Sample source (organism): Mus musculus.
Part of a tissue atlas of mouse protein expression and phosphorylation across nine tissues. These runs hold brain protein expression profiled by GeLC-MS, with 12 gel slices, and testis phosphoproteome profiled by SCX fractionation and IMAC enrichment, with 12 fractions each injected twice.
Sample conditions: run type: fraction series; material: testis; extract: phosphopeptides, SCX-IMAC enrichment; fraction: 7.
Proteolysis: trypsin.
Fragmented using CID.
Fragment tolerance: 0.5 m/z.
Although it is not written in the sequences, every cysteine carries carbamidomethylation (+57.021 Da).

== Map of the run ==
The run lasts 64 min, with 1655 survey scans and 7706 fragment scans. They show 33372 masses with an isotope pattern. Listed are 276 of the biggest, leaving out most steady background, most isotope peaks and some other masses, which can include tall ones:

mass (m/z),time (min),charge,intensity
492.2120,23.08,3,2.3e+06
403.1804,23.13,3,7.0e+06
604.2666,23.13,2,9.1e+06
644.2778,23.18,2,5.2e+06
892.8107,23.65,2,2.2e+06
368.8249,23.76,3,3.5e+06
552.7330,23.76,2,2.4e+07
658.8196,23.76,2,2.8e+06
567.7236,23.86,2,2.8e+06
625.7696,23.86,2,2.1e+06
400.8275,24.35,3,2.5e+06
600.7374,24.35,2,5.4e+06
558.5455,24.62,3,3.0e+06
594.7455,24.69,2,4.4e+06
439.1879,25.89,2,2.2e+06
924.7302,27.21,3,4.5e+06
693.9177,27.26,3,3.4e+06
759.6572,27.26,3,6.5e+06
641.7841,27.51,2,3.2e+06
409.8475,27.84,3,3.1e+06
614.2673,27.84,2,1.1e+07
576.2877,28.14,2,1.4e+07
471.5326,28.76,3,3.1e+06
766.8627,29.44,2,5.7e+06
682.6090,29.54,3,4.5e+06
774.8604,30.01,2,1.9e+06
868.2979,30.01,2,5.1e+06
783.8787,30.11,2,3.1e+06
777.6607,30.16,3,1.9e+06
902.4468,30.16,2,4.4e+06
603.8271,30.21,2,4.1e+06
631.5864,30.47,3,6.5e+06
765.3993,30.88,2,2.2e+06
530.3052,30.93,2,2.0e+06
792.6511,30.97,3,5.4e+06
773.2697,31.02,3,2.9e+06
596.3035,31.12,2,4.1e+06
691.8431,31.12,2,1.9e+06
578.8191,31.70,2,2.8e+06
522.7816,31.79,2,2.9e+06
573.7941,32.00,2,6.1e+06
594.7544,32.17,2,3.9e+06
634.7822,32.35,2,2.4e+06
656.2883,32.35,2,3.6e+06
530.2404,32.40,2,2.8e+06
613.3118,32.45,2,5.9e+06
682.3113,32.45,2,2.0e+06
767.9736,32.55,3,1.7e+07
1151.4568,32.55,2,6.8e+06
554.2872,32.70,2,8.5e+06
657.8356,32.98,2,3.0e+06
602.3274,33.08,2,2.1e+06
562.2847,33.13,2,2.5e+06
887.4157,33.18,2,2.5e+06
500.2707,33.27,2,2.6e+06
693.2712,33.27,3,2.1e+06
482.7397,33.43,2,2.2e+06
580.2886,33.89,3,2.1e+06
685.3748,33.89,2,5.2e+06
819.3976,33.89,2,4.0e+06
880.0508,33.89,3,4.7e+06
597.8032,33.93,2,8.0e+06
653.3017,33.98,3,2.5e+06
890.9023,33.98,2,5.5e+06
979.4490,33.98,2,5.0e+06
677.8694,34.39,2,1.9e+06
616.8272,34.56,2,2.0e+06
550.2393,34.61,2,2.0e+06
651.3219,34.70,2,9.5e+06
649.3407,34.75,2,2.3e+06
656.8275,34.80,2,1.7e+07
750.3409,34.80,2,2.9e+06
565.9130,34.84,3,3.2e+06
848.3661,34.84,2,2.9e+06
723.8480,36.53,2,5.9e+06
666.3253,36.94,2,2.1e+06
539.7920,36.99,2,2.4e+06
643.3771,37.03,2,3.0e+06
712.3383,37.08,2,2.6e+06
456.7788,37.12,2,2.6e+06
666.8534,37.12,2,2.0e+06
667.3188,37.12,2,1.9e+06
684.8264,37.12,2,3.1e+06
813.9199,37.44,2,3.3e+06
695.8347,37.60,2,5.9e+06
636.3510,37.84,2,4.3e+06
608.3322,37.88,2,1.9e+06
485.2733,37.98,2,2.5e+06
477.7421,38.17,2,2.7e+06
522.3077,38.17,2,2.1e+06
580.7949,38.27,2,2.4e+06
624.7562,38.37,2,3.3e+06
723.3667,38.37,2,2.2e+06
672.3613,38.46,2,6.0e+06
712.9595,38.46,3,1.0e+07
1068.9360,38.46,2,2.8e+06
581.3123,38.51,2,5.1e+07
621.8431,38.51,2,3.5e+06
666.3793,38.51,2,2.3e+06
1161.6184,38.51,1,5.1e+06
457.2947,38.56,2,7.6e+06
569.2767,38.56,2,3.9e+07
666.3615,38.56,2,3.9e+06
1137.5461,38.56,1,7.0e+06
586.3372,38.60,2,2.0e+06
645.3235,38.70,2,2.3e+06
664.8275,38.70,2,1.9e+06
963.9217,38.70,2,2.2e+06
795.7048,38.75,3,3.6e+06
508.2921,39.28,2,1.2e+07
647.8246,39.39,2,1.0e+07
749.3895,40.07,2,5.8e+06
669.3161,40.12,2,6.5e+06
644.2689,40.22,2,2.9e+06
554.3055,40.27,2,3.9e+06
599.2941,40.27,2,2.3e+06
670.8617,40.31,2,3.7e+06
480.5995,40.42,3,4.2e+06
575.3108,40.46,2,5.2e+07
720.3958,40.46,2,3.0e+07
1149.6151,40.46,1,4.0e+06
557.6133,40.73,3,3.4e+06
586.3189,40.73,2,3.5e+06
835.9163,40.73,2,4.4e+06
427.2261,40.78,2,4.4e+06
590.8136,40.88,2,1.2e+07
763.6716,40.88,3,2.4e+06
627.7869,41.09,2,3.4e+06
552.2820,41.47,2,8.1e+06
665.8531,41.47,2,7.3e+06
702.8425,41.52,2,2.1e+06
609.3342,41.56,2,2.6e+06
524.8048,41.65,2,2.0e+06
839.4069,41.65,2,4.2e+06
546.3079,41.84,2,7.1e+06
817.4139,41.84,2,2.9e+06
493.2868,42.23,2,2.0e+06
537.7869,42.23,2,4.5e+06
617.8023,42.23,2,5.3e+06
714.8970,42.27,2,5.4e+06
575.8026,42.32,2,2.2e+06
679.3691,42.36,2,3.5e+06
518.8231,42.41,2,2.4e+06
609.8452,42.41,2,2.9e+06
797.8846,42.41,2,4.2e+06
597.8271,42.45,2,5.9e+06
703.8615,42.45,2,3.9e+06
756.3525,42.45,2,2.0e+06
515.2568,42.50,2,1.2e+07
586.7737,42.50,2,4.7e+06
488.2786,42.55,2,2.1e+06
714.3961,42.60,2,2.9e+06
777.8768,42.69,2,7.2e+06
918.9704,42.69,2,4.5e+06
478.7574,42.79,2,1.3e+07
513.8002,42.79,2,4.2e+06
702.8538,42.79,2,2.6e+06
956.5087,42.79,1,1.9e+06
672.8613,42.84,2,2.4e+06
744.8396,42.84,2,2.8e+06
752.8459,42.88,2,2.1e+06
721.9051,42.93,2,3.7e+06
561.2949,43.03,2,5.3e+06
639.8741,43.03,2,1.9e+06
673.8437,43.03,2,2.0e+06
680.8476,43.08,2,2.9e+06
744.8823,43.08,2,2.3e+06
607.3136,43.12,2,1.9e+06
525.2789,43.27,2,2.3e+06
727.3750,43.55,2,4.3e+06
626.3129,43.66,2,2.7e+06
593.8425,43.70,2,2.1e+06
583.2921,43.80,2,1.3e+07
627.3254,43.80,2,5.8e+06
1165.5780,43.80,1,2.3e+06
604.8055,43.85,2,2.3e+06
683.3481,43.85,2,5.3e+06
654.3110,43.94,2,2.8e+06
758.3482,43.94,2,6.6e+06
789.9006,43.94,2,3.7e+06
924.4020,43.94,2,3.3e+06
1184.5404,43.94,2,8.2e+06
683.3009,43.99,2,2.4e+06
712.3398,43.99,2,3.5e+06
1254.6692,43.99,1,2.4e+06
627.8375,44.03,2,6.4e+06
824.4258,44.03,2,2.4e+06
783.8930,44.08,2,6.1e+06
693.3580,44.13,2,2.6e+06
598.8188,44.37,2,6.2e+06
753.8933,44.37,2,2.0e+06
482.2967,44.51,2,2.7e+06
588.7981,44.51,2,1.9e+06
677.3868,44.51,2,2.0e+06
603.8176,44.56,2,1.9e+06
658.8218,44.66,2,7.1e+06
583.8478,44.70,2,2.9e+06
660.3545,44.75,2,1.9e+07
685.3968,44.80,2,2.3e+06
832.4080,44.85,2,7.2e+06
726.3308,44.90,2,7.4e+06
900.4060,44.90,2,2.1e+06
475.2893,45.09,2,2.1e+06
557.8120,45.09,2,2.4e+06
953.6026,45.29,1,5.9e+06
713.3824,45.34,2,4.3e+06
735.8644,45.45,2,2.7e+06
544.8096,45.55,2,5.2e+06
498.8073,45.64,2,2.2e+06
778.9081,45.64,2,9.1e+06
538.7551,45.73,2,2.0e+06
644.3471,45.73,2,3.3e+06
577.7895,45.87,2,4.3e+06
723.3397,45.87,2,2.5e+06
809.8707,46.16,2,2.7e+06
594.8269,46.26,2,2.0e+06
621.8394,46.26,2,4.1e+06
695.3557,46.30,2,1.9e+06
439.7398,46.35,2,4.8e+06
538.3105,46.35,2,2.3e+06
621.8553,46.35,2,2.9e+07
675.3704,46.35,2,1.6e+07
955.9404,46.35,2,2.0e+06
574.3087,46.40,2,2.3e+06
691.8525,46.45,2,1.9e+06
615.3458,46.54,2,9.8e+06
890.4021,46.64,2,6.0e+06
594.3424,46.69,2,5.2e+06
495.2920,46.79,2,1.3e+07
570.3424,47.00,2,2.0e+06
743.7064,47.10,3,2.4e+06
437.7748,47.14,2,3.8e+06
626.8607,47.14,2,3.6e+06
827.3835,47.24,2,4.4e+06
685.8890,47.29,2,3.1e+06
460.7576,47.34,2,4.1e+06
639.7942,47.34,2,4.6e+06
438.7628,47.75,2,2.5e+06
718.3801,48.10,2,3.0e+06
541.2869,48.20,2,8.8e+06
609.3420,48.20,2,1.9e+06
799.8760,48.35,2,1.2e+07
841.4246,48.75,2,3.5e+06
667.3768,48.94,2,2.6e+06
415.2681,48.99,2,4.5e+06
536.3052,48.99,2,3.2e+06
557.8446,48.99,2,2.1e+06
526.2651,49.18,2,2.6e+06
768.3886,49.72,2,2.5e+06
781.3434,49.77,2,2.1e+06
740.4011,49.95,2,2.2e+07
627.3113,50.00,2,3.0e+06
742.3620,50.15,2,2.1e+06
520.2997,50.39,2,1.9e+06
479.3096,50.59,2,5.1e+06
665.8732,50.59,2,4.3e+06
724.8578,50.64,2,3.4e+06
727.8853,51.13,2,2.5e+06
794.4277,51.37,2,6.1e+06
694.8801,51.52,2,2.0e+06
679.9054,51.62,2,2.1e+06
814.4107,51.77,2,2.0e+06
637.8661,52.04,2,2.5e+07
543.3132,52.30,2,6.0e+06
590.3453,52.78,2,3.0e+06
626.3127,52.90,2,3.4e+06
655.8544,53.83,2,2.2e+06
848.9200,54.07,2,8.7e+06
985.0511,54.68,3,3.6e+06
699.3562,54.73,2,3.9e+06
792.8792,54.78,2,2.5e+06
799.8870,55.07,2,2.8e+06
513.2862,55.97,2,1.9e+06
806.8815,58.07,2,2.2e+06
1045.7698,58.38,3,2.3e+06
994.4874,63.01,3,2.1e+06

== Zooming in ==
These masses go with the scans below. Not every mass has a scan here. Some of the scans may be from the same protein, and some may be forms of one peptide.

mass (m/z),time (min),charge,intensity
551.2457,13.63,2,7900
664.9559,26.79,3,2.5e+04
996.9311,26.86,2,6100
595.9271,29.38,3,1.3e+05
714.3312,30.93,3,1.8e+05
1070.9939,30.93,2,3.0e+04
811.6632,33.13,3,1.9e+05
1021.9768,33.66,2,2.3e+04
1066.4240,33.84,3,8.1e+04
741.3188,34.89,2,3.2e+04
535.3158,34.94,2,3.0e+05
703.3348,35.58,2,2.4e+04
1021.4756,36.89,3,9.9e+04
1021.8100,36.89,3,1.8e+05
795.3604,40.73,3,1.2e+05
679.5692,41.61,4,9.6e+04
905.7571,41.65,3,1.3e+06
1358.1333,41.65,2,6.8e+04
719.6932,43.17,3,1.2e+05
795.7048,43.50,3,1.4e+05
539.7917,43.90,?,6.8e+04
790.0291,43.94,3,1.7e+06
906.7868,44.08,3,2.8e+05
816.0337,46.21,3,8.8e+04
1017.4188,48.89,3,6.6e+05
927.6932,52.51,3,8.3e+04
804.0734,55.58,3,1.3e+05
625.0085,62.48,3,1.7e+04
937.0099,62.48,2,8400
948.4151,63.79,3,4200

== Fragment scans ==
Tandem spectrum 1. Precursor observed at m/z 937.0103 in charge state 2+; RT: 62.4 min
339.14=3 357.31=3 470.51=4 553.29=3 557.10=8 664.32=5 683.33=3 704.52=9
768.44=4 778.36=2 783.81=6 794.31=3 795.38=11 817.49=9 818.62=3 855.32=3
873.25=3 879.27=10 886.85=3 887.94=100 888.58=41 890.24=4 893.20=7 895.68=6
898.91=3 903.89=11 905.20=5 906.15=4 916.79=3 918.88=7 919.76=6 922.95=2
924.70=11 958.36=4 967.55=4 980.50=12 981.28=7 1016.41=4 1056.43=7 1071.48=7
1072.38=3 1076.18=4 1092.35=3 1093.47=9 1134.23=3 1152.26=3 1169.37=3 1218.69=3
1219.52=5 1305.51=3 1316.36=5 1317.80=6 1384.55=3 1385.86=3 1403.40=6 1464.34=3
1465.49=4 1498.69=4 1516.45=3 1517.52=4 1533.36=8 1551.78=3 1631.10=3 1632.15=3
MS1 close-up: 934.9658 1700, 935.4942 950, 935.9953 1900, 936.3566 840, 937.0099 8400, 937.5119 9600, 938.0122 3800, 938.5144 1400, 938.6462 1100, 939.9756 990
ID: IKS(+79.97)LEEIYLFSLPIK [99%]
Protein: Small ribosomal subunit protein uS5 (Rps2, P25444)
Labelled peaks: 339.14 [y_3-H2O]; 357.31 [y_3]; 553.29 [b_5-H3PO4]; 557.10 [y_5]; 704.52 [y_6]; 795.38 [b_7-H3PO4]; 817.49 [y_7]; 818.62 [y_7 iso1]; 887.94 [parent-H3PO4++]; 893.20 [b_7]; 958.36 [b_8-H3PO4]; 980.50 [y_8]; 1056.43 [b_8]; 1071.48 [b_9-H3PO4]; 1072.38 [b_9-H3PO4 iso1]; 1093.47 [y_9]; 1169.37 [b_9]; 1218.69 [b_10-H3PO4]; 1305.51 [b_11-H3PO4]; 1316.36 [b_10]; 1403.40 [b_11]; 1498.69 [b_12-H2O]; 1516.45 [b_12]

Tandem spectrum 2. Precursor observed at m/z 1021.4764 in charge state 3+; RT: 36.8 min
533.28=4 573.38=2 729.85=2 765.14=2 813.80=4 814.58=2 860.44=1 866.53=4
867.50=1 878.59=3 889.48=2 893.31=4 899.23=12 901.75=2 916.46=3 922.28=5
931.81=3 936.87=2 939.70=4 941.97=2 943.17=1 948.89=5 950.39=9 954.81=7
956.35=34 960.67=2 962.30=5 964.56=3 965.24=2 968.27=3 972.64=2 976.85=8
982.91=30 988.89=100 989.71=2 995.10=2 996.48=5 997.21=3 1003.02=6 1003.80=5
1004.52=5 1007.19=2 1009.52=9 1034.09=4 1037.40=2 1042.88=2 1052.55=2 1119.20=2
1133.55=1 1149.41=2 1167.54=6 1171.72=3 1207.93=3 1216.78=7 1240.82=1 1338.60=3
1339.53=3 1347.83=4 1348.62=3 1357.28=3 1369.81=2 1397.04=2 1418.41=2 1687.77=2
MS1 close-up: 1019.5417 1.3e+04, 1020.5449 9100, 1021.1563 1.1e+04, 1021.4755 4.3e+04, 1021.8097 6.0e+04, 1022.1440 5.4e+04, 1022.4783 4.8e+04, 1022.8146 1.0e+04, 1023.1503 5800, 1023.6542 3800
ID: TVS(+79.97)PSTIRDGPSSAPATPTKAPYS(+79.97)PTTSK [45%] / TVSPS(+79.97)TIRDGPSSAPATPTKAPYS(+79.97)PTTSK [10%] / T(+79.97)VSPSTIRDGPSSAPATPTKAPYS(+79.97)PTTSK [10%] / TVS(+79.97)PSTIRDGPSSAPAT(+79.97)PTKAPYSPTTSK [5%]
Positional isomers that this scan does not fully resolve.
Protein: Deubiquitinating protein VCPIP1 (Vcpip1, Q8CDG3), if the peptide is right
Labelled peaks under the best match: 533.28 [y_5]; 813.80 [y_15++]; 899.23 [y_26+++]; 964.56 [y_20-H3PO4++]; 976.85 [y_19-NH3++]; 988.89 [parent-H3PO4+++]; 996.48 [b_10-H3PO4]; 1003.02 [b_21-H3PO4++]; 1009.52 [a_9]; 1037.40 [b_9]; 1216.78 [b_24-H3PO4++]; 1338.60 [b_14-H3PO4]

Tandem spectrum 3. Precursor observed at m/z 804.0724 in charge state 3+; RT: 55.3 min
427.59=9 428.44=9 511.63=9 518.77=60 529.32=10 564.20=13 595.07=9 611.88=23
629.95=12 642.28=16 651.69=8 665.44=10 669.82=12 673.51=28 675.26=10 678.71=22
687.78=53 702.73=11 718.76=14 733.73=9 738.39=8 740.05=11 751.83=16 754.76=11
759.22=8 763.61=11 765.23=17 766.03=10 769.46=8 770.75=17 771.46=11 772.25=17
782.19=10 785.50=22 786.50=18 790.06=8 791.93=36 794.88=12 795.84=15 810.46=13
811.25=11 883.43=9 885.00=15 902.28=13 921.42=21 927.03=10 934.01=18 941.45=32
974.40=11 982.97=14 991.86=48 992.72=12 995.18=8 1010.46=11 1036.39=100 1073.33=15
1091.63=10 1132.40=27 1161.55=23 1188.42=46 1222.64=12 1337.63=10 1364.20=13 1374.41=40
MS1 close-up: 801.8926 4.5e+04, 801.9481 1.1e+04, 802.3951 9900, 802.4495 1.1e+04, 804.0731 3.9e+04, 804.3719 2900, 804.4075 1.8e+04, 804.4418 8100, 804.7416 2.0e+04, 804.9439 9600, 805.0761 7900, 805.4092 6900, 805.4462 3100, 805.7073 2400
ID: RSSIS(+79.97)TVYVDWPEPALTPAIK [30%] / RSS(+79.97)ISTVYVDWPEPALTPAIK [20%] / RS(+79.97)SISTVYVDWPEPALTPAIK [20%] / RSSIST(+79.97)VYVDWPEPALTPAIK [15%]
Positional isomers that this scan does not fully resolve.
Protein: Claudin-23 (Cldn23, Q9D7D7)
Labelled peaks under the best match: 518.77 [y_10++]; 529.32 [y_5]; 611.88 [y_11++]; 642.28 [y_6]; 678.71 [b_11-H2O++]; 687.78 [b_11++]; 718.76 [y_13++]; 751.83 [b_13-H3PO4++]; 771.46 [parent-H3PO4+++]; 791.93 [b_13-H2O++ or y_14-NH3++]; 810.46 [y_8]; 885.00 [b_15++]; 921.42 [y_9-H2O]; 941.45 [b_16++]; 974.40 [b_8]; 982.97 [b_17-H2O++]; 991.86 [b_17++]; 1036.39 [y_10]; 1073.33 [b_9]; 1132.40 [b_20++]; 1188.42 [b_10]; 1222.64 [y_11]; 1337.63 [y_12]; 1374.41 [b_11]

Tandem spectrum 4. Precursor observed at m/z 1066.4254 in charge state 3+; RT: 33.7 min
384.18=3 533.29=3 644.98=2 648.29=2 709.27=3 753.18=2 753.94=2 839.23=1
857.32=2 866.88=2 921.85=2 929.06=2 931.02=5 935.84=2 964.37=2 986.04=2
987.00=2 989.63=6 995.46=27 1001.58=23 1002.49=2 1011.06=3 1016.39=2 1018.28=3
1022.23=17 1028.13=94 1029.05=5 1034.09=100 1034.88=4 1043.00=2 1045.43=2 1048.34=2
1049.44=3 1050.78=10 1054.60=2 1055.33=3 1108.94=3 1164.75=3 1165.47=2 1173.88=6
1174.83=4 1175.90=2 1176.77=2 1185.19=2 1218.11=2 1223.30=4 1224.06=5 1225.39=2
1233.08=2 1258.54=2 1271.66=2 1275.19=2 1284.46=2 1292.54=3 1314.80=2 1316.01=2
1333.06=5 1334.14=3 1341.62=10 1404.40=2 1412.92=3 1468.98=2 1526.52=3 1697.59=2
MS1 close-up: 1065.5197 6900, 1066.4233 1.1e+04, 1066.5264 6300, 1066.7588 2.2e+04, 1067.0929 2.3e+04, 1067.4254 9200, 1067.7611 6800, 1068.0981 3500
ID: (-17.03)-QSNASSDVEVEEKET(+79.97)NVS(+79.97)KEDTDQEEK [50%] / (-17.03)-QSNASSDVEVEEKETNVS(+79.97)KEDT(+79.97)DQEEK [10%] / (-17.03)-QSNASSDVEVEEKET(+79.97)NVSKEDT(+79.97)DQEEK [10%] / (-17.03)-QSNASS(+79.97)DVEVEEKETNVS(+79.97)KEDTDQEEK [10%]
Positional isomers that this scan does not fully resolve.
Protein: PC4 and SFRS1-interacting protein (Psip1, Q99JF8), if the peptide is right
Labelled peaks under the best match: 384.18 [b_4]; 533.29 [y_4]; 986.04 [y_16-H3PO4++]; 1034.09 [parent-H3PO4+++]; 1050.78 [y_17-H3PO4++]; 1164.75 [y_19-H3PO4++]; 1333.06 [b_23++]; 1412.92 [b_25-H3PO4++]

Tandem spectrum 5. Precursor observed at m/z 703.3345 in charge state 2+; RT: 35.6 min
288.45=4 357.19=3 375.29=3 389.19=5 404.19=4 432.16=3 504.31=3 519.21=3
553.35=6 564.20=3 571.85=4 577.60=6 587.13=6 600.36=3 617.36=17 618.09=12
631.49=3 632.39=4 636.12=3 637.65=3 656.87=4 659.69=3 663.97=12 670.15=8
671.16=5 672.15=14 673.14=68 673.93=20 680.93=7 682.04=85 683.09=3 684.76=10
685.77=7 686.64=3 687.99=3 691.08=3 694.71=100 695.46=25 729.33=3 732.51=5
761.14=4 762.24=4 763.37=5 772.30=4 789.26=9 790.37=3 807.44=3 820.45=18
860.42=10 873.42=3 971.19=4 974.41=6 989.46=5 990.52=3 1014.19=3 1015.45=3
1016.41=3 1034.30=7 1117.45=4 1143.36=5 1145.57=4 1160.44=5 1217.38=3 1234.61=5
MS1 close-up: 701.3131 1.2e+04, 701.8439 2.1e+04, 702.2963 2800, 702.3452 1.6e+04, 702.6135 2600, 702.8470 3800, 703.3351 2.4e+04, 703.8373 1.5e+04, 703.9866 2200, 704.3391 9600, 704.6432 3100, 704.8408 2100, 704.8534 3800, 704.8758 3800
ID: (+43.01)-QEMNKDLEEVK [90%]
Protein: Apolipoprotein A-I (Apoa1, Q00623)
Labelled peaks: 357.19 [y_3-H2O]; 375.29 [y_3]; 404.19 [a_3]; 432.16 [b_3]; 504.31 [y_4]; 600.36 [y_5-NH3]; 617.36 [y_5]; 618.09 [y_10++]; 694.71 [parent-H2O++]; 772.30 [b_6-NH3]; 789.26 [b_6]; 790.37 [b_6 iso1]; 860.42 [y_7]; 974.41 [y_8]; 1143.36 [b_9-NH3]; 1160.44 [b_9]; 1234.61 [y_10]

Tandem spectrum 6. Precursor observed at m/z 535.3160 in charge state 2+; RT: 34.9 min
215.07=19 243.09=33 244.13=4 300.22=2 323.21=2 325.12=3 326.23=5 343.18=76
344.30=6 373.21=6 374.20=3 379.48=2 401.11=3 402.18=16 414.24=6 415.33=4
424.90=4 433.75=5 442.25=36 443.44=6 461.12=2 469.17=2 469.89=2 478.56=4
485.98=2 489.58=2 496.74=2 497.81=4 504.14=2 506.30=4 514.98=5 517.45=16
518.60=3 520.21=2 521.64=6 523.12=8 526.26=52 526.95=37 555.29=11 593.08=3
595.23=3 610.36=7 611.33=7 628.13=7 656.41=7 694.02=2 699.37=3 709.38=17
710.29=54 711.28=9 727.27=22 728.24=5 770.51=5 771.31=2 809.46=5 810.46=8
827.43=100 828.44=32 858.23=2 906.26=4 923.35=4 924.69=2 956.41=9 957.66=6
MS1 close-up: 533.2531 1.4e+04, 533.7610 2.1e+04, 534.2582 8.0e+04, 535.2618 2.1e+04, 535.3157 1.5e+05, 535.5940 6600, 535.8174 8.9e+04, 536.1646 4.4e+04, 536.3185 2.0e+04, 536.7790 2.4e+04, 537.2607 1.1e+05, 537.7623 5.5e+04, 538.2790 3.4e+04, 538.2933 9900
ID: IEGNTIVPVK [99%]
Protein: V-set and immunoglobulin domain-containing protein 1 (Vsig1, Q9D2J4)
Labelled peaks: 215.07 [a_2]; 243.09 [b_2]; 300.22 [b_3]; 325.12 [y_3-H2O]; 326.23 [y_3-NH3]; 343.18 [y_3]; 442.25 [y_4]; 443.44 [y_4 iso1]; 526.26 [parent-H2O++]; 555.29 [y_5]; 610.36 [b_6-H2O]; 656.41 [y_6]; 699.37 [a_7]; 709.38 [b_7-H2O]; 710.29 [b_7-NH3]; 711.28 [b_7-NH3 iso1]; 727.27 [b_7]; 728.24 [b_7 iso1]; 770.51 [y_7]; 809.46 [y_8-H2O]; 810.46 [y_8-NH3]; 827.43 [y_8]; 828.44 [y_8 iso1]; 956.41 [y_9]

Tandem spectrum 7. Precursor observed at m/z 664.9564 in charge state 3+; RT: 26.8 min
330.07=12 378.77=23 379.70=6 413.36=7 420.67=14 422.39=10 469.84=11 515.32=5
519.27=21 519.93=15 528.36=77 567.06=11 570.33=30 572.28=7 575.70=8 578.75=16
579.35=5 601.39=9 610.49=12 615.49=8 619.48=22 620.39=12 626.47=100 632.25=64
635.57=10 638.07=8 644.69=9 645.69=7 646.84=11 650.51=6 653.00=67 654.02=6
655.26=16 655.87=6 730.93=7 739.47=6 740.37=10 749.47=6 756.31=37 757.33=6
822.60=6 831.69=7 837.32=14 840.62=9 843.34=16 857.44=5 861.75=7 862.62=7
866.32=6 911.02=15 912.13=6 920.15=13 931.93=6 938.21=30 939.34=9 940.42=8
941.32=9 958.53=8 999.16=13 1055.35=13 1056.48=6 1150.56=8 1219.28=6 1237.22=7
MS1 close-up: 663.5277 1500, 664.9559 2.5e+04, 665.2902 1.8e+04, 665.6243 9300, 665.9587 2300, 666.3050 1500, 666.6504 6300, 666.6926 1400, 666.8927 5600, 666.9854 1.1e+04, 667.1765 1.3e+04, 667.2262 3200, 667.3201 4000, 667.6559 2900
ID: TAS(+79.97)RPEDTPDSPSGPSSPK [90%] / T(+79.97)ASRPEDTPDSPSGPSSPK [5%]
Positional isomers that this scan does not fully resolve.
Protein: F-actin-uncapping protein LRRC16A (Carmil1, Q6EDY6)
Labelled peaks under the best match: 330.07 [y_7++]; 378.77 [y_8++]; 420.67 [b_8-H3PO4++]; 422.39 [y_9++]; 515.32 [y_5]; 519.27 [y_11-H2O++]; 528.36 [y_11++]; 570.33 [b_11-H3PO4++]; 572.28 [y_6]; 575.70 [b_10++]; 578.75 [y_12++]; 619.48 [b_11++]; 632.25 [parent-H3PO4+++]; 749.47 [y_15++]; 756.31 [y_8]; 757.33 [y_8 iso1]; 831.69 [b_16++]; 837.32 [b_7]; 843.34 [y_9]; 861.75 [y_17-H3PO4++]; 866.32 [b_17-H2O++]; 911.02 [y_17++]; 920.15 [b_8-H2O]; 938.21 [b_8]; 939.34 [b_8 iso1]; 941.32 [y_10-NH3]; 958.53 [y_10]; 1055.35 [y_11]; 1056.48 [y_11 iso1]; 1150.56 [b_10]; 1237.22 [b_11]

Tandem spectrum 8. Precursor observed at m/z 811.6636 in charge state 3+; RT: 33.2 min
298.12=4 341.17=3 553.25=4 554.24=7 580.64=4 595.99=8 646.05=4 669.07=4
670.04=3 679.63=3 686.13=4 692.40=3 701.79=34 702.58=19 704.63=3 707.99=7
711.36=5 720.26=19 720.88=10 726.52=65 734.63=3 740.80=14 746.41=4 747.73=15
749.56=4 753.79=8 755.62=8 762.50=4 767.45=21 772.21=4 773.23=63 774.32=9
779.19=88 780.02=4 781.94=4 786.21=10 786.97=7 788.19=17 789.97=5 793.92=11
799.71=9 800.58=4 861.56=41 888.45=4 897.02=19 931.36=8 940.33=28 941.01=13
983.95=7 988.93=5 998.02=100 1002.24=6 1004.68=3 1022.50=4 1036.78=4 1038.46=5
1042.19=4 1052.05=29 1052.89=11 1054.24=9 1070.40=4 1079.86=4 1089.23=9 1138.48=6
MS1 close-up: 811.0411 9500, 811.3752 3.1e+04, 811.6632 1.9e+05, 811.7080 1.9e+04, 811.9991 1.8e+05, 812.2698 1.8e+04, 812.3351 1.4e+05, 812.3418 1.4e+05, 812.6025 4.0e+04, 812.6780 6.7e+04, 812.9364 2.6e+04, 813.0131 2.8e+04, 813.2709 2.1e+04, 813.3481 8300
ID: AS(+79.97)SIDSASNTELQTHDMSSDEK [50%] / ASS(+79.97)IDSASNTELQTHDMSSDEK [40%]
Positional isomers that this scan does not fully resolve.
Protein: Lipopolysaccharide-responsive and beige-like anchor protein (Lrba, Q9ESE1)
Labelled peaks under the best match: 298.12 [a_3]; 341.17 [b_4-H3PO4]; 554.24 [b_5]; 646.05 [y_11++]; 726.52 [y_20-H2O+++]; 779.19 [parent-H3PO4+++]; 788.19 [y_21+++]; 861.56 [y_15++]; 897.02 [y_16++]; 931.36 [y_8-NH3 or y_17-H2O++]; 940.33 [y_17++]; 998.02 [y_18++]; 1054.24 [y_19++]

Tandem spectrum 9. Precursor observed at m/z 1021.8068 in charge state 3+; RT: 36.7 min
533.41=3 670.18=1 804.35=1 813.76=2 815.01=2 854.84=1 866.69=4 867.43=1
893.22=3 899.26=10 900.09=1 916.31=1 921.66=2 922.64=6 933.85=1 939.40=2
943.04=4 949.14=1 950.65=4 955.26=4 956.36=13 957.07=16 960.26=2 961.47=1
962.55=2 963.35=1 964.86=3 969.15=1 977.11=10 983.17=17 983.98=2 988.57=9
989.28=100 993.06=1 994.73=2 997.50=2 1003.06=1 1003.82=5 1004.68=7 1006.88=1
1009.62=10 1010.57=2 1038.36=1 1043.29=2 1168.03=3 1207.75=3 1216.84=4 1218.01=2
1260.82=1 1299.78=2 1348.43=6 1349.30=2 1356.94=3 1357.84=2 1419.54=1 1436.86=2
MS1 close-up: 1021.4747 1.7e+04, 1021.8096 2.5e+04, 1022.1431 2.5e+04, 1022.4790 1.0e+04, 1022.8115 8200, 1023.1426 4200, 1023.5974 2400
ID: TVS(+79.97)PSTIRDGPSSAPATPTKAPYS(+79.97)PTTSK picked at isotope +1 [50%] / T(+79.97)VSPSTIRDGPSSAPATPTKAPYS(+79.97)PTTSK picked at isotope +1 [10%] / TVSPSTIRDGPS(+79.97)SAPATPTKAPYS(+79.97)PTTSK picked at isotope +1 [5%]
Positional isomers that this scan does not fully resolve.
Protein: Deubiquitinating protein VCPIP1 (Vcpip1, Q8CDG3), if the peptide is right
Labelled peaks under the best match: 533.41 [y_5]; 813.76 [y_15++]; 899.26 [y_26+++]; 939.40 [b_9-H3PO4]; 960.26 [y_8]; 989.28 [parent-H3PO4+++]; 1004.68 [y_20-H2O++]; 1009.62 [a_9]; 1216.84 [b_24-H3PO4++]

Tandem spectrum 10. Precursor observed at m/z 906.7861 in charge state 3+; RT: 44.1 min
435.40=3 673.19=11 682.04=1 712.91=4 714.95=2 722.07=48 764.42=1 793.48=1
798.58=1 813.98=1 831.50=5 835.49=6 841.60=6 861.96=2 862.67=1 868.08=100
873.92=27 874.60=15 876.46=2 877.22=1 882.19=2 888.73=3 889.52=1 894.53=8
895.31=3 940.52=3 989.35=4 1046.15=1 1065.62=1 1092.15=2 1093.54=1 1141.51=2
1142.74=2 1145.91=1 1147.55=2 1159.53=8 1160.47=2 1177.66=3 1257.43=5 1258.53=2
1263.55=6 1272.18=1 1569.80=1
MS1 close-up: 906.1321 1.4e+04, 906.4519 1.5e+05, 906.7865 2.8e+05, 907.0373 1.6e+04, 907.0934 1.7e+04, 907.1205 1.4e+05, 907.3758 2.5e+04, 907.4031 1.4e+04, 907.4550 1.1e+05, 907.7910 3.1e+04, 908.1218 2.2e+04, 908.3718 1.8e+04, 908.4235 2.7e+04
ID: EPLSSINPQKT(+79.97)PPVLS(+79.97)PVRVQDR picked at isotope +1 [85%]
Protein: Transcription initiation factor TFIID subunit 3 (Taf3, Q5HZG4)
Labelled peaks: 435.40 [y_7++]; 712.91 [y_12-H2O++]; 722.07 [y_12++]; 841.60 [b_15++]; 873.92 [parent-H3PO4+++]; 989.35 [y_16++]; 1177.66 [b_11-H3PO4]

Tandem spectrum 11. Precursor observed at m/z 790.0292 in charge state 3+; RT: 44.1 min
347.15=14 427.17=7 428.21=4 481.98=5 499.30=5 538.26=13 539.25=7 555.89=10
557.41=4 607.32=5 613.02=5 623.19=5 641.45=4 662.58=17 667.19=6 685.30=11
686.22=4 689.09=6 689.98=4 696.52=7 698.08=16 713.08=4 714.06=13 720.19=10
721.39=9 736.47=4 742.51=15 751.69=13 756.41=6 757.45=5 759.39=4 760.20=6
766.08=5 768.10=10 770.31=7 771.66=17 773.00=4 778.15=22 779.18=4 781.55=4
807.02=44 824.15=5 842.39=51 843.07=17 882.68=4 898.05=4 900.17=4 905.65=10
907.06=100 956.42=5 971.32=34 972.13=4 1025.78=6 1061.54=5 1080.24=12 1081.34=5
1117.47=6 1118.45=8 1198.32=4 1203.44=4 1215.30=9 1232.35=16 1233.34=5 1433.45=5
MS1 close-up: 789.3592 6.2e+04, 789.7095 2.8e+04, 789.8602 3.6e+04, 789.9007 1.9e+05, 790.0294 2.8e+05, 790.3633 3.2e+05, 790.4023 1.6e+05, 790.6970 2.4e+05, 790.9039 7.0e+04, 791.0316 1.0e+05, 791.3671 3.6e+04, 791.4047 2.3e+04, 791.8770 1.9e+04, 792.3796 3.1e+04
ID: (-17.03)-QVDTEEAGMVTAATASNVKAS(+79.97)PK [75%] / (-17.03)-QVDTEEAGMVTAATAS(+79.97)NVKASPK [10%]
Positional isomers that this scan does not fully resolve.
Protein: PC4 and SFRS1-interacting protein (Psip1, Q99JF8)
Labelled peaks under the best match: 427.17 [b_4]; 481.98 [y_4]; 538.26 [y_16+++]; 555.89 [b_5 or y_17-H2O+++]; 667.19 [b_6-H2O]; 685.30 [b_14-H2O++ or b_6]; 778.15 [y_15++]; 807.02 [y_16++]; 842.39 [y_17++]; 907.06 [y_18++]; 971.32 [y_19++]; 1080.24 [y_22-H3PO4++]; 1215.30 [b_12]

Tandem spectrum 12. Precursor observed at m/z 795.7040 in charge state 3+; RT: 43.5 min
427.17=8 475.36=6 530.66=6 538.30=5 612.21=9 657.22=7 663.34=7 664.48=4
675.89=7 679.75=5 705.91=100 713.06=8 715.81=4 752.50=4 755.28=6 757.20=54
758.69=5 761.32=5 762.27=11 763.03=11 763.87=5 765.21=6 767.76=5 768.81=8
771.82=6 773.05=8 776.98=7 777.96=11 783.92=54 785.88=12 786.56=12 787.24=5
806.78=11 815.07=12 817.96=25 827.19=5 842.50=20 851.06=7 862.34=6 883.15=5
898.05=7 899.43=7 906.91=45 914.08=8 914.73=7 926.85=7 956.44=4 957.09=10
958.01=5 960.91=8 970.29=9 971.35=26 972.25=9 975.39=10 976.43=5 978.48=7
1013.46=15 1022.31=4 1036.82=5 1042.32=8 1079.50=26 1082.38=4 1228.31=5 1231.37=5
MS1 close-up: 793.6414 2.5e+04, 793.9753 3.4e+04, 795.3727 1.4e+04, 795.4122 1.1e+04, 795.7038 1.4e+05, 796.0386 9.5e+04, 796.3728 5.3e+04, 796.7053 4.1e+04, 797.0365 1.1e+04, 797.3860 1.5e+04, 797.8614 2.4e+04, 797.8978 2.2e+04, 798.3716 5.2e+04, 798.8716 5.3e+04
ID: QVDTEEAGMVTAATASNVKAS(+79.97)PK [80%] / QVDTEEAGMVTAATAS(+79.97)NVKASPK [10%]
Positional isomers that this scan does not fully resolve.
Protein: PC4 and SFRS1-interacting protein (Psip1, Q99JF8)
Labelled peaks under the best match: 427.17 [b_4-NH3]; 663.34 [y_13++]; 713.06 [y_14++]; 755.28 [b_7-H2O]; 773.05 [b_16-H2O++ or b_7]; 806.78 [y_16++]; 842.50 [y_17++]; 906.91 [y_18++]; 971.35 [y_19++]; 1013.46 [y_20-NH3++ or y_20-H2O++]; 1042.32 [b_10-H2O]; 1079.50 [y_21++]; 1082.38 [y_10]

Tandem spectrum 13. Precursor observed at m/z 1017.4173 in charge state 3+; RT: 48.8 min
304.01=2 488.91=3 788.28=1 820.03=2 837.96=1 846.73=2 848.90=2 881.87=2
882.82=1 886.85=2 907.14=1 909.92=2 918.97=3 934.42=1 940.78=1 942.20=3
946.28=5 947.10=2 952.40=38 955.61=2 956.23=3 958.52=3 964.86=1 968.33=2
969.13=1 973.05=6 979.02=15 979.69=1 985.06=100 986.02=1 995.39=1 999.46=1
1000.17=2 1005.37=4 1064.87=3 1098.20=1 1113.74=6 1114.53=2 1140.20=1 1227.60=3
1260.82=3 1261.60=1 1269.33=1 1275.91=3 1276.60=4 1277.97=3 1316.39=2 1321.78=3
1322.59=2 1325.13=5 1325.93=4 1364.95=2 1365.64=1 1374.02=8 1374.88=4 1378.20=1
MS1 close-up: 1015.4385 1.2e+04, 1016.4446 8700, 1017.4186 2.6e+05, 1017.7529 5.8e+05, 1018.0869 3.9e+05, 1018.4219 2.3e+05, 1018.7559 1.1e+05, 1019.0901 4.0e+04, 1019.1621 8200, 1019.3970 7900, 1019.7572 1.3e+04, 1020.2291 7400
ID: AGS(+79.97)ISTLDSLDFARYS(+79.97)DDGNRETDER [50%] / AGS(+79.97)ISTLDSLDFARYSDDGNRET(+79.97)DER [15%] / AGS(+79.97)ISTLDSLDFARY(+79.97)SDDGNRETDER [10%] / AGSIS(+79.97)TLDSLDFARYS(+79.97)DDGNRETDER [10%]
Positional isomers that this scan does not fully resolve.
Protein: RAB11-binding protein RELCH (Relch, G3X9J4)
Labelled peaks under the best match: 488.91 [y_8++]; 848.90 [y_22-H3PO4+++]; 942.20 [y_24-H3PO4+++]; 956.23 [y_15++]; 958.52 [y_8-H2O]; 985.06 [parent-H3PO4+++]; 1113.74 [y_18++]; 1227.60 [y_20++]; 1277.97 [y_21++]; 1321.78 [y_22++]; 1325.13 [b_24-H3PO4++]; 1374.02 [b_24++]

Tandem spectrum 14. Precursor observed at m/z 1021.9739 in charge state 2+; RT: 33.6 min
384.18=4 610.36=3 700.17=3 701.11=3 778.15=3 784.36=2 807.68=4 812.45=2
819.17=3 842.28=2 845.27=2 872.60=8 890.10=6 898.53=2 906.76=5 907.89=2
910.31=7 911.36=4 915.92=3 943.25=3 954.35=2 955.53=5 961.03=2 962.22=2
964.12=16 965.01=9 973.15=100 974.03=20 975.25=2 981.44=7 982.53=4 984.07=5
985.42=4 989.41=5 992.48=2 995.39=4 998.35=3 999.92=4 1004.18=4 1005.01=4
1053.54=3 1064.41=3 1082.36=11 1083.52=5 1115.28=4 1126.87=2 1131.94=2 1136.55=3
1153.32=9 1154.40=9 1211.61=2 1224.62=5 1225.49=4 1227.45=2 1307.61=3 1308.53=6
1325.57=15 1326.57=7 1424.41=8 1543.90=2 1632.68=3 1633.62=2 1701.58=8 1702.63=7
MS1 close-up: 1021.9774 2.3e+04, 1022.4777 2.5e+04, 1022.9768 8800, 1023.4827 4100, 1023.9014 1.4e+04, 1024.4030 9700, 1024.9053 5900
ID: TEEAGMVTAATASNVKAS(+79.97)PK [98%]
Protein: PC4 and SFRS1-interacting protein (Psip1, Q99JF8)
Labelled peaks: 384.18 [y_4-H3PO4]; 610.36 [y_5]; 700.17 [b_7-H2O]; 812.45 [y_8-H3PO4]; 819.17 [b_8]; 842.28 [y_17++]; 890.10 [b_9]; 906.76 [y_18++]; 910.31 [y_8]; 911.36 [y_8 iso1]; 943.25 [b_10-H2O]; 964.12 [y_9-NH3]; 965.01 [y_9-NH3 iso1]; 973.15 [parent-H3PO4++]; 981.44 [y_9]; 982.53 [y_9 iso1]; 1064.41 [y_10-H2O]; 1082.36 [y_10]; 1083.52 [y_10 iso1]; 1115.28 [b_12-H2O]; 1136.55 [y_11-NH3]; 1153.32 [y_11]; 1224.62 [y_12]; 1225.49 [y_12 iso1]; 1227.45 [y_13-H3PO4]; 1307.61 [y_13-H2O]; 1308.53 [y_13-NH3]; 1325.57 [y_13]; 1632.68 [b_17]; 1633.62 [b_17 iso1]; 1701.58 [b_18-H3PO4]; 1702.63 [b_18-H3PO4 iso1]

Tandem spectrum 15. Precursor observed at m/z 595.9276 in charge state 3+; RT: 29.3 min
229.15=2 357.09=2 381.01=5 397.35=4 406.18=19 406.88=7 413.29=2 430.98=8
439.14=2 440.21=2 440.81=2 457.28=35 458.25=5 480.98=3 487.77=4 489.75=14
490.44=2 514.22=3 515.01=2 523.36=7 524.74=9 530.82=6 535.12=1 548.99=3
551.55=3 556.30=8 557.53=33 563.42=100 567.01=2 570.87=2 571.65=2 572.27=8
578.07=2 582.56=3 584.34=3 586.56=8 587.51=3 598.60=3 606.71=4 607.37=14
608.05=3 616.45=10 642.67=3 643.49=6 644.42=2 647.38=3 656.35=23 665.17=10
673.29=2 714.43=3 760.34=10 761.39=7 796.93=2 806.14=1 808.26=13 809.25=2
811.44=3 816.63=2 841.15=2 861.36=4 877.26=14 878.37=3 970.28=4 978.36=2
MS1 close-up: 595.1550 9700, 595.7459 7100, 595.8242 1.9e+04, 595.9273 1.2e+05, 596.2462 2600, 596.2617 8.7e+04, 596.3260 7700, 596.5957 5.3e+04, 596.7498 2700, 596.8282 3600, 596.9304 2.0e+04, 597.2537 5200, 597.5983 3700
ID: RNSSS(+79.97)PVS(+79.97)PASVPGQR [45%] / RNSS(+79.97)SPVS(+79.97)PASVPGQR [25%] / RNS(+79.97)SSPVS(+79.97)PASVPGQR [25%]
Positional isomers that this scan does not fully resolve.
Protein: Probable E3 ubiquitin-protein ligase IRF2BPL (Irf2bpl, Q8K3X4)
Labelled peaks under the best match: 406.18 [y_8++]; 457.28 [y_4]; 458.25 [y_4 iso1]; 487.77 [b_9-H3PO4++]; 489.75 [y_9++]; 514.22 [b_5-H3PO4]; 523.36 [b_10-H3PO4++]; 556.30 [y_5]; 563.42 [parent-H3PO4+++]; 567.01 [b_11-H3PO4++]; 572.27 [b_10++]; 616.45 [b_12-H3PO4++]; 643.49 [y_6]; 644.42 [y_6 iso1]; 656.35 [b_12-H2O++]; 665.17 [b_12++ or b_13-H3PO4++]; 714.43 [y_7]; 808.26 [b_7]; 809.25 [b_7 iso1]; 811.44 [y_8]; 877.26 [b_8-H3PO4]; 878.37 [b_8-H3PO4 iso1]; 978.36 [y_9]

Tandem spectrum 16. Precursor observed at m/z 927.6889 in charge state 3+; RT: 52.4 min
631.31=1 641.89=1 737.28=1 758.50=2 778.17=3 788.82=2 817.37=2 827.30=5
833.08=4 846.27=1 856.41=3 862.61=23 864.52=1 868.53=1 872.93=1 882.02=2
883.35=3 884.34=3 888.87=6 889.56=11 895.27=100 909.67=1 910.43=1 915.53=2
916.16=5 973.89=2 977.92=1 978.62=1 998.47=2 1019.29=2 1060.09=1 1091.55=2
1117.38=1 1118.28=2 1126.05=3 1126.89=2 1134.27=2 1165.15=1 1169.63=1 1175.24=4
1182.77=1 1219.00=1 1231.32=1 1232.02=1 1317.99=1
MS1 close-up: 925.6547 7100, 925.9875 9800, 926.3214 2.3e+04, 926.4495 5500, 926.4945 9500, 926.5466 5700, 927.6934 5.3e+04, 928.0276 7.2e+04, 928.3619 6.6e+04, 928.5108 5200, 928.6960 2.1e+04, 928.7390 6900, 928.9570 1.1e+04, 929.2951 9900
ID: FGDIS(+79.97)EGEVDHSFFDS(+79.97)DFEDAKK [85%] / FGDIS(+79.97)EGEVDHS(+79.97)FFDSDFEDAKK [15%]
Positional isomers that this scan does not fully resolve.
Protein: Cilia- and flagella-associated protein 97 (Cfap97, Q6ZPR1)
Labelled peaks under the best match: 817.37 [b_8-H3PO4]; 833.08 [b_15-H3PO4++]; 884.34 [y_14++]; 895.27 [parent-H3PO4+++]; 1091.55 [y_18++]; 1126.05 [y_19-H3PO4++]; 1134.27 [y_9]; 1175.24 [y_19++]

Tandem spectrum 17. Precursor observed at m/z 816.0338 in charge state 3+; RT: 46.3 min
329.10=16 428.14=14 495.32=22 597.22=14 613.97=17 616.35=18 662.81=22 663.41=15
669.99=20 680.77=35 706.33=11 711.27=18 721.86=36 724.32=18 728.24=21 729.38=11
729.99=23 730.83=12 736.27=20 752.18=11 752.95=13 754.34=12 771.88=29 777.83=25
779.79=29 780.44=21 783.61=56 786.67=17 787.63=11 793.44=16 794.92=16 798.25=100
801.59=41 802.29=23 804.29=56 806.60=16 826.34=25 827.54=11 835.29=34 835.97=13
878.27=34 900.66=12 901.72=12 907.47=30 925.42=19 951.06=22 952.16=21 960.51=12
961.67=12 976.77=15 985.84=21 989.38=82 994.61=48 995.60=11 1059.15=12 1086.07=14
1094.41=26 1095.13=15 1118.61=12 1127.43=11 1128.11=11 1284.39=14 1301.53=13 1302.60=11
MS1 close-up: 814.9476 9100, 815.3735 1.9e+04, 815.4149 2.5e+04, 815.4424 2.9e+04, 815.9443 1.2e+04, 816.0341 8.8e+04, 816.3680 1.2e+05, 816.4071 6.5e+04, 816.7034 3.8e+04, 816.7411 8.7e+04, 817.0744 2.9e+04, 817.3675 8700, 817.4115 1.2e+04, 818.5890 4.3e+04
ID: EEAESTLQSFRQDVDNAS(+79.97)LAR [99%]
Protein: Vimentin (Vim, P20152)
Labelled peaks: 428.14 [y_4-H3PO4]; 597.22 [y_5]; 613.97 [y_11-H3PO4++]; 662.81 [y_11++]; 711.27 [y_6]; 736.27 [y_12++]; 779.79 [y_13++]; 783.61 [parent-H3PO4+++]; 794.92 [y_14-H3PO4++]; 826.34 [y_7]; 827.54 [y_7 iso1]; 900.66 [y_15++]; 925.42 [y_8]; 951.06 [y_16++]; 994.61 [y_17++]; 1059.15 [y_18++]; 1094.41 [y_19++]

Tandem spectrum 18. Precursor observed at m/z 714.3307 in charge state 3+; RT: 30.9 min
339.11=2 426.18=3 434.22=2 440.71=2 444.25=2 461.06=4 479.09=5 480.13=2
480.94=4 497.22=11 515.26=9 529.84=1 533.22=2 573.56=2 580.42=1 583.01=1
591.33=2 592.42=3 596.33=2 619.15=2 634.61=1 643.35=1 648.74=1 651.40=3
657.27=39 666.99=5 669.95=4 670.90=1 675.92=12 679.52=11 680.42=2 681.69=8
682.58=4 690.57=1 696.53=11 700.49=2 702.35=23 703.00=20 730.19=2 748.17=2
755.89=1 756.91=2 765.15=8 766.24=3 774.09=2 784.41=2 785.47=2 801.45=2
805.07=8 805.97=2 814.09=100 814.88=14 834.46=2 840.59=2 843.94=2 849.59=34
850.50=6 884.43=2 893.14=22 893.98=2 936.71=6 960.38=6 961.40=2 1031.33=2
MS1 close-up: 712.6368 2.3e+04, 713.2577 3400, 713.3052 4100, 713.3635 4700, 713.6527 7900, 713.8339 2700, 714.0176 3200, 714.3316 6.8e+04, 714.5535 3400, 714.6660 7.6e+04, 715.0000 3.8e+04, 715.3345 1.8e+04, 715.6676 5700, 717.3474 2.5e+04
ID: DGPSSAPATPTKAPYS(+79.97)PTTSK [90%] / DGPSSAPATPTKAPY(+79.97)SPTTSK [5%]
Positional isomers that this scan does not fully resolve.
Protein: Deubiquitinating protein VCPIP1 (Vcpip1, Q8CDG3)
Labelled peaks under the best match: 426.18 [b_5-H2O]; 497.22 [b_6-H2O]; 515.26 [b_6]; 657.27 [y_19+++]; 679.52 [y_12++]; 730.19 [y_13++]; 814.09 [y_15++]; 849.59 [y_16++]; 893.14 [y_17++]; 960.38 [y_8]; 961.40 [y_8 iso1]

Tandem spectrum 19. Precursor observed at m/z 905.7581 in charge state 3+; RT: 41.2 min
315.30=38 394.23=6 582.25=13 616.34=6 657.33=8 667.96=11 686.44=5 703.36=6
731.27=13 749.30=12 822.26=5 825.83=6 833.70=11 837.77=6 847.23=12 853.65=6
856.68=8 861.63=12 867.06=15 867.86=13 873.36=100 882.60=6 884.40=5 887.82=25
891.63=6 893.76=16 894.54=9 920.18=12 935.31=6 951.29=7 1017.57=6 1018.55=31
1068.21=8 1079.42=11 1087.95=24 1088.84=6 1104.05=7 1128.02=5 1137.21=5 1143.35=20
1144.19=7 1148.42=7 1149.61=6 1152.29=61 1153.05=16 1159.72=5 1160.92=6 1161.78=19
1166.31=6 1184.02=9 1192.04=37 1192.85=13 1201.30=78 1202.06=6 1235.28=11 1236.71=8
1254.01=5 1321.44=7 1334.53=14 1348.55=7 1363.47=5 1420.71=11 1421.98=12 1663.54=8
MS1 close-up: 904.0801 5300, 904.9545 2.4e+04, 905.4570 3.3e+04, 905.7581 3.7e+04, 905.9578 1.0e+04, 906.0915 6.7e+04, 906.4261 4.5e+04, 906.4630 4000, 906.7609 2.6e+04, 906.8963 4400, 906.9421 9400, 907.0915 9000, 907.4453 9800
ID: KPPAPPS(+79.97)PVQSQSPSTNWS(+79.97)PAVPAK [95%]
Protein: Serine/arginine repetitive matrix protein 1 (Srrm1, Q52KI8)
Labelled peaks: 315.30 [y_3]; 394.23 [b_4]; 582.25 [y_6]; 657.33 [b_7-H3PO4]; 667.96 [y_12++]; 749.30 [y_7]; 833.70 [b_16++ or y_16-H3PO4++]; 873.36 [parent-H3PO4+++]; 935.31 [y_8]; 1018.55 [b_19-H3PO4++]; 1079.42 [b_10]; 1104.05 [y_20-H2O++]; 1152.29 [b_22-H3PO4++]; 1161.78 [y_21++]; 1192.04 [b_22-H2O++]; 1201.30 [b_22++]; 1334.53 [y_12]

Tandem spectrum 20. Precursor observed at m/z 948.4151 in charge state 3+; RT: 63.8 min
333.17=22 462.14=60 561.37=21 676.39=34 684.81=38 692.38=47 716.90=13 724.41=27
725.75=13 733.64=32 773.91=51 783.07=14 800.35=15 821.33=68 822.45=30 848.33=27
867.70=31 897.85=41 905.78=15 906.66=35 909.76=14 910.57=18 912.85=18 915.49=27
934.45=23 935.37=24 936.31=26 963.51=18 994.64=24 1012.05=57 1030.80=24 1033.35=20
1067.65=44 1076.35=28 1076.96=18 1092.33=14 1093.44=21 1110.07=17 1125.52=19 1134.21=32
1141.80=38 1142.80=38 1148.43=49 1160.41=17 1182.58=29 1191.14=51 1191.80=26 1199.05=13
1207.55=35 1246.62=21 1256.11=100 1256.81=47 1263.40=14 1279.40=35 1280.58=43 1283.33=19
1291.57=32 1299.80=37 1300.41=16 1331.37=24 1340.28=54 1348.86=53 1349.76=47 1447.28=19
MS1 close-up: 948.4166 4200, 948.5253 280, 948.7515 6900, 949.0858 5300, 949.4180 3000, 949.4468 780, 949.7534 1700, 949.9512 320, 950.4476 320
ID: EGEKQQDS(+79.97)QPEEVMDVLEMVESVK [99%]
Protein: Pinin (Pnn, O35691)
Labelled peaks: 333.17 [y_3]; 462.14 [y_4]; 561.37 [y_5]; 692.38 [y_6]; 724.41 [b_12-H2O++]; 733.64 [b_12++ or b_13-H3PO4++]; 773.91 [b_13-H2O++]; 783.07 [b_13++]; 821.33 [y_7]; 822.45 [y_7 iso1]; 848.33 [b_14++]; 867.70 [y_15++]; 905.78 [b_15++]; 906.66 [b_16-H3PO4++]; 934.45 [y_8]; 1012.05 [b_17++]; 1033.35 [y_9]; 1076.35 [b_18++]; 1092.33 [b_9-H2O]; 1093.44 [b_19-H3PO4++ or b_9-NH3]; 1141.80 [b_19++]; 1142.80 [b_20-H3PO4++]; 1148.43 [y_10]; 1182.58 [b_20-H2O++]; 1256.11 [b_21++]; 1279.40 [y_11]; 1299.80 [b_22++]; 1300.41 [b_23-H3PO4++]; 1348.86 [b_23++]

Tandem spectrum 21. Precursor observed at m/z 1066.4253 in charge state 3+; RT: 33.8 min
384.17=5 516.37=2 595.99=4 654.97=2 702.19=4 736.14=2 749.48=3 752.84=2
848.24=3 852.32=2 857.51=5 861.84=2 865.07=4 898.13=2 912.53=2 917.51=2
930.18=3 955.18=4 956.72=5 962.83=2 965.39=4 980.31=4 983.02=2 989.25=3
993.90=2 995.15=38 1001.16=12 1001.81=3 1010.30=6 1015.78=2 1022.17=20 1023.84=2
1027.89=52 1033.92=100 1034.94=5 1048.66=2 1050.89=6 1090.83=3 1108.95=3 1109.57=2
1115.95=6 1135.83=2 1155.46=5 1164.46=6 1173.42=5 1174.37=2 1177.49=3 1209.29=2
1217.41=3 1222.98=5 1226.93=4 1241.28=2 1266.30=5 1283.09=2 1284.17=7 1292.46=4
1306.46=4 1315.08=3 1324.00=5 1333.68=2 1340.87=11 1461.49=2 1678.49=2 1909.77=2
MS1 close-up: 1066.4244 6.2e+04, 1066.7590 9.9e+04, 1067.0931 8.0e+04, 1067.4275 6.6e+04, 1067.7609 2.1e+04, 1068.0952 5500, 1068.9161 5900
ID: (-17.03)-QSNAS(+79.97)SDVEVEEKETNVS(+79.97)KEDTDQEEK [35%] / (-17.03)-QSNASS(+79.97)DVEVEEKETNVS(+79.97)KEDTDQEEK [25%] / (-17.03)-QS(+79.97)NASSDVEVEEKETNVS(+79.97)KEDTDQEEK [10%] / (-17.03)-QSNAS(+79.97)SDVEVEEKETNVSKEDT(+79.97)DQEEK [10%]
Positional isomers that this scan does not fully resolve.
Protein: PC4 and SFRS1-interacting protein (Psip1, Q99JF8), if the peptide is right
Labelled peaks under the best match: 384.17 [b_4]; 595.99 [y_10-H3PO4++]; 736.14 [b_7-NH3]; 852.32 [b_8]; 995.15 [y_16++]; 1033.92 [parent-H3PO4+++]; 1108.95 [y_18++]; 1164.46 [y_19-H2O++]; 1173.42 [y_19++]; 1222.98 [y_20++]; 1226.93 [b_22-H3PO4++]; 1284.17 [b_23-H3PO4++]; 1315.08 [y_22-H2O++]; 1909.77 [b_17]

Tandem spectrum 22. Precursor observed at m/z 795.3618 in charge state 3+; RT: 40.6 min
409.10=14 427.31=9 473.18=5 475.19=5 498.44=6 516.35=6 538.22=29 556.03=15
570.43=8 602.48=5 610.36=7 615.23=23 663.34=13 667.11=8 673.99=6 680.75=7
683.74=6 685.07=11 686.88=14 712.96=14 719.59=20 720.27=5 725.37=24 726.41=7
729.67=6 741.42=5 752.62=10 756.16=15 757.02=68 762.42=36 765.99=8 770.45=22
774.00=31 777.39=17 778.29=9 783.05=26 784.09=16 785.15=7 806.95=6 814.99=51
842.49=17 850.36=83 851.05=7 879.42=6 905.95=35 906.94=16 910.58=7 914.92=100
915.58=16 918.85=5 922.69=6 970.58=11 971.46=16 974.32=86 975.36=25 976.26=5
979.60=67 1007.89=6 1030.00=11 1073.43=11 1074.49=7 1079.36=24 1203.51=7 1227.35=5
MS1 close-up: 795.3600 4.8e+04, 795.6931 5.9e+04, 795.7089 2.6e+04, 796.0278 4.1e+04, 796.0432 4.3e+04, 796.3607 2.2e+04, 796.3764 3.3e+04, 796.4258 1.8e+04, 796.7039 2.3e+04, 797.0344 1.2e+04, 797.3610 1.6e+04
ID: (-17.03)-QVDTEEAGM(+15.99)VTAATASNVKAS(+79.97)PK [70%] / (-17.03)-QVDTEEAGM(+15.99)VTAATAS(+79.97)NVKASPK [10%] / (-17.03)-QVDTEEAGM(+15.99)VT(+79.97)AATASNVKASPK [5%]
Positional isomers that this scan does not fully resolve.
Protein: PC4 and SFRS1-interacting protein (Psip1, Q99JF8)
Labelled peaks under the best match: 409.10 [b_4-H2O or y_12+++]; 427.31 [b_4]; 538.22 [b_5-H2O]; 556.03 [b_5]; 610.36 [y_5]; 663.34 [y_13++]; 667.11 [b_6-H2O]; 685.07 [b_6]; 712.96 [y_14++]; 725.37 [y_7-H3PO4 or y_21+++]; 756.16 [b_7]; 762.42 [parent-H3PO4+++]; 765.99 [y_16-H3PO4++]; 777.39 [y_15-H2O++]; 814.99 [y_16++]; 850.36 [y_17++]; 905.95 [y_18-H2O++]; 910.58 [y_8]; 914.92 [y_18++]; 970.58 [y_19-H2O++]; 979.60 [y_19++]; 1030.00 [y_20++]

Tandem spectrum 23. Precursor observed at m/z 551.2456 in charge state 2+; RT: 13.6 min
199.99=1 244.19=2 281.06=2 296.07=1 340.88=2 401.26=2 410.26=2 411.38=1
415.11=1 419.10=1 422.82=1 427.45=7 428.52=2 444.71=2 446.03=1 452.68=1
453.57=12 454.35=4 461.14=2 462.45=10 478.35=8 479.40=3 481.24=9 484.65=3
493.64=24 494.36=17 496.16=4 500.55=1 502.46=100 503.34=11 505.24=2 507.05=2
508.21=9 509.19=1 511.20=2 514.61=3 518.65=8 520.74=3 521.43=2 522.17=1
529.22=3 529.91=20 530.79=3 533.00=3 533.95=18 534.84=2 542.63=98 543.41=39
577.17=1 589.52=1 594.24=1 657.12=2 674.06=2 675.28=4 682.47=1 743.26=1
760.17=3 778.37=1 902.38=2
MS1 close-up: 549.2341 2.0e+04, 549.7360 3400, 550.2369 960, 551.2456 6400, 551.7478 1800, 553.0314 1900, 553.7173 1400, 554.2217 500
ID: none found

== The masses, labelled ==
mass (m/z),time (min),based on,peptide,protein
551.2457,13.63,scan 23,no label,-
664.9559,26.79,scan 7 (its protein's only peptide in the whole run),TAS(+79.97)RPEDTPDSPSGPSSPK (site uncertain),Carmil1 (rests on one peptide)
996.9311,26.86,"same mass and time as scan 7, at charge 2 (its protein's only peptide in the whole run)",TAS(+79.97)RPEDTPDSPSGPSSPK (site uncertain),Carmil1 (rests on one peptide)
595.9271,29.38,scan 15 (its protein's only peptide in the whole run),RNSSS(+79.97)PVS(+79.97)PASVPGQR (site uncertain),Irf2bpl (rests on one peptide)
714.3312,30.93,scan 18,DGPSSAPATPTKAPYS(+79.97)PTTSK (site uncertain),Vcpip1
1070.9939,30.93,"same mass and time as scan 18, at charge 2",DGPSSAPATPTKAPYS(+79.97)PTTSK (site uncertain),Vcpip1
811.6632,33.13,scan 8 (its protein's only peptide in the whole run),AS(+79.97)SIDSASNTELQTHDMSSDEK (site uncertain),Lrba (rests on one peptide)
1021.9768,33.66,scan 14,TEEAGMVTAATASNVKAS(+79.97)PK,Psip1
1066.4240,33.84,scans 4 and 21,(-17.03)-QSNASSDVEVEEKET(+79.97)NVS(+79.97)KEDTDQEEK (only a guess),"Psip1, if the peptide is right"
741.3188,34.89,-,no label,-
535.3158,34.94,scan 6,IEGNTIVPVK,Vsig1
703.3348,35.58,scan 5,(+43.01)-QEMNKDLEEVK,Apoa1
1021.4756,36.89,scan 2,TVS(+79.97)PSTIRDGPSSAPATPTKAPYS(+79.97)PTTSK (only a guess),"Vcpip1, if the peptide is right"
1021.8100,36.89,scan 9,TVS(+79.97)PSTIRDGPSSAPATPTKAPYS(+79.97)PTTSK picked at isotope +1 (only a guess),"Vcpip1, if the peptide is right"
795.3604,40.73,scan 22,(-17.03)-QVDTEEAGM(+15.99)VTAATASNVKAS(+79.97)PK (site uncertain),Psip1
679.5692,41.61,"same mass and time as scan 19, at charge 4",KPPAPPS(+79.97)PVQSQSPSTNWS(+79.97)PAVPAK,Srrm1
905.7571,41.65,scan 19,KPPAPPS(+79.97)PVQSQSPSTNWS(+79.97)PAVPAK,Srrm1
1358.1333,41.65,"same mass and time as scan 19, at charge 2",KPPAPPS(+79.97)PVQSQSPSTNWS(+79.97)PAVPAK,Srrm1
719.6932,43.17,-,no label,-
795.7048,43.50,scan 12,QVDTEEAGMVTAATASNVKAS(+79.97)PK (site uncertain),Psip1
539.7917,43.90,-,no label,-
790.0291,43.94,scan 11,(-17.03)-QVDTEEAGMVTAATASNVKAS(+79.97)PK (site uncertain),Psip1
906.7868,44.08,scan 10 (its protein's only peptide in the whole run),EPLSSINPQKT(+79.97)PPVLS(+79.97)PVRVQDR picked at isotope +1,Taf3 (rests on one peptide)
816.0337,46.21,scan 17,EEAESTLQSFRQDVDNAS(+79.97)LAR,Vim
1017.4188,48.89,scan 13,AGS(+79.97)ISTLDSLDFARYS(+79.97)DDGNRETDER (site uncertain),Relch
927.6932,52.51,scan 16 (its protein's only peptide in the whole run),FGDIS(+79.97)EGEVDHSFFDS(+79.97)DFEDAKK (site uncertain),Cfap97 (rests on one peptide)
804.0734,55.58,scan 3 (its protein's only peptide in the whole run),RSSIS(+79.97)TVYVDWPEPALTPAIK (site uncertain),Cldn23 (rests on one peptide)
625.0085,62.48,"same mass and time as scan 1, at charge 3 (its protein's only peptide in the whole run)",IKS(+79.97)LEEIYLFSLPIK,Rps2 (rests on one peptide)
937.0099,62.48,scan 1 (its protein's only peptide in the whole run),IKS(+79.97)LEEIYLFSLPIK,Rps2 (rests on one peptide)
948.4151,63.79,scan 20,EGEKQQDS(+79.97)QPEEVMDVLEMVESVK,Pnn

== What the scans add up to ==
- Scans 11, 12, 14 and 22: 2 peptides of PC4 and SFRS1-interacting protein (Psip1, Q99JF8). These scans cover residues 156-178 of its 528 residues. Scans 4 and 21 may belong here too.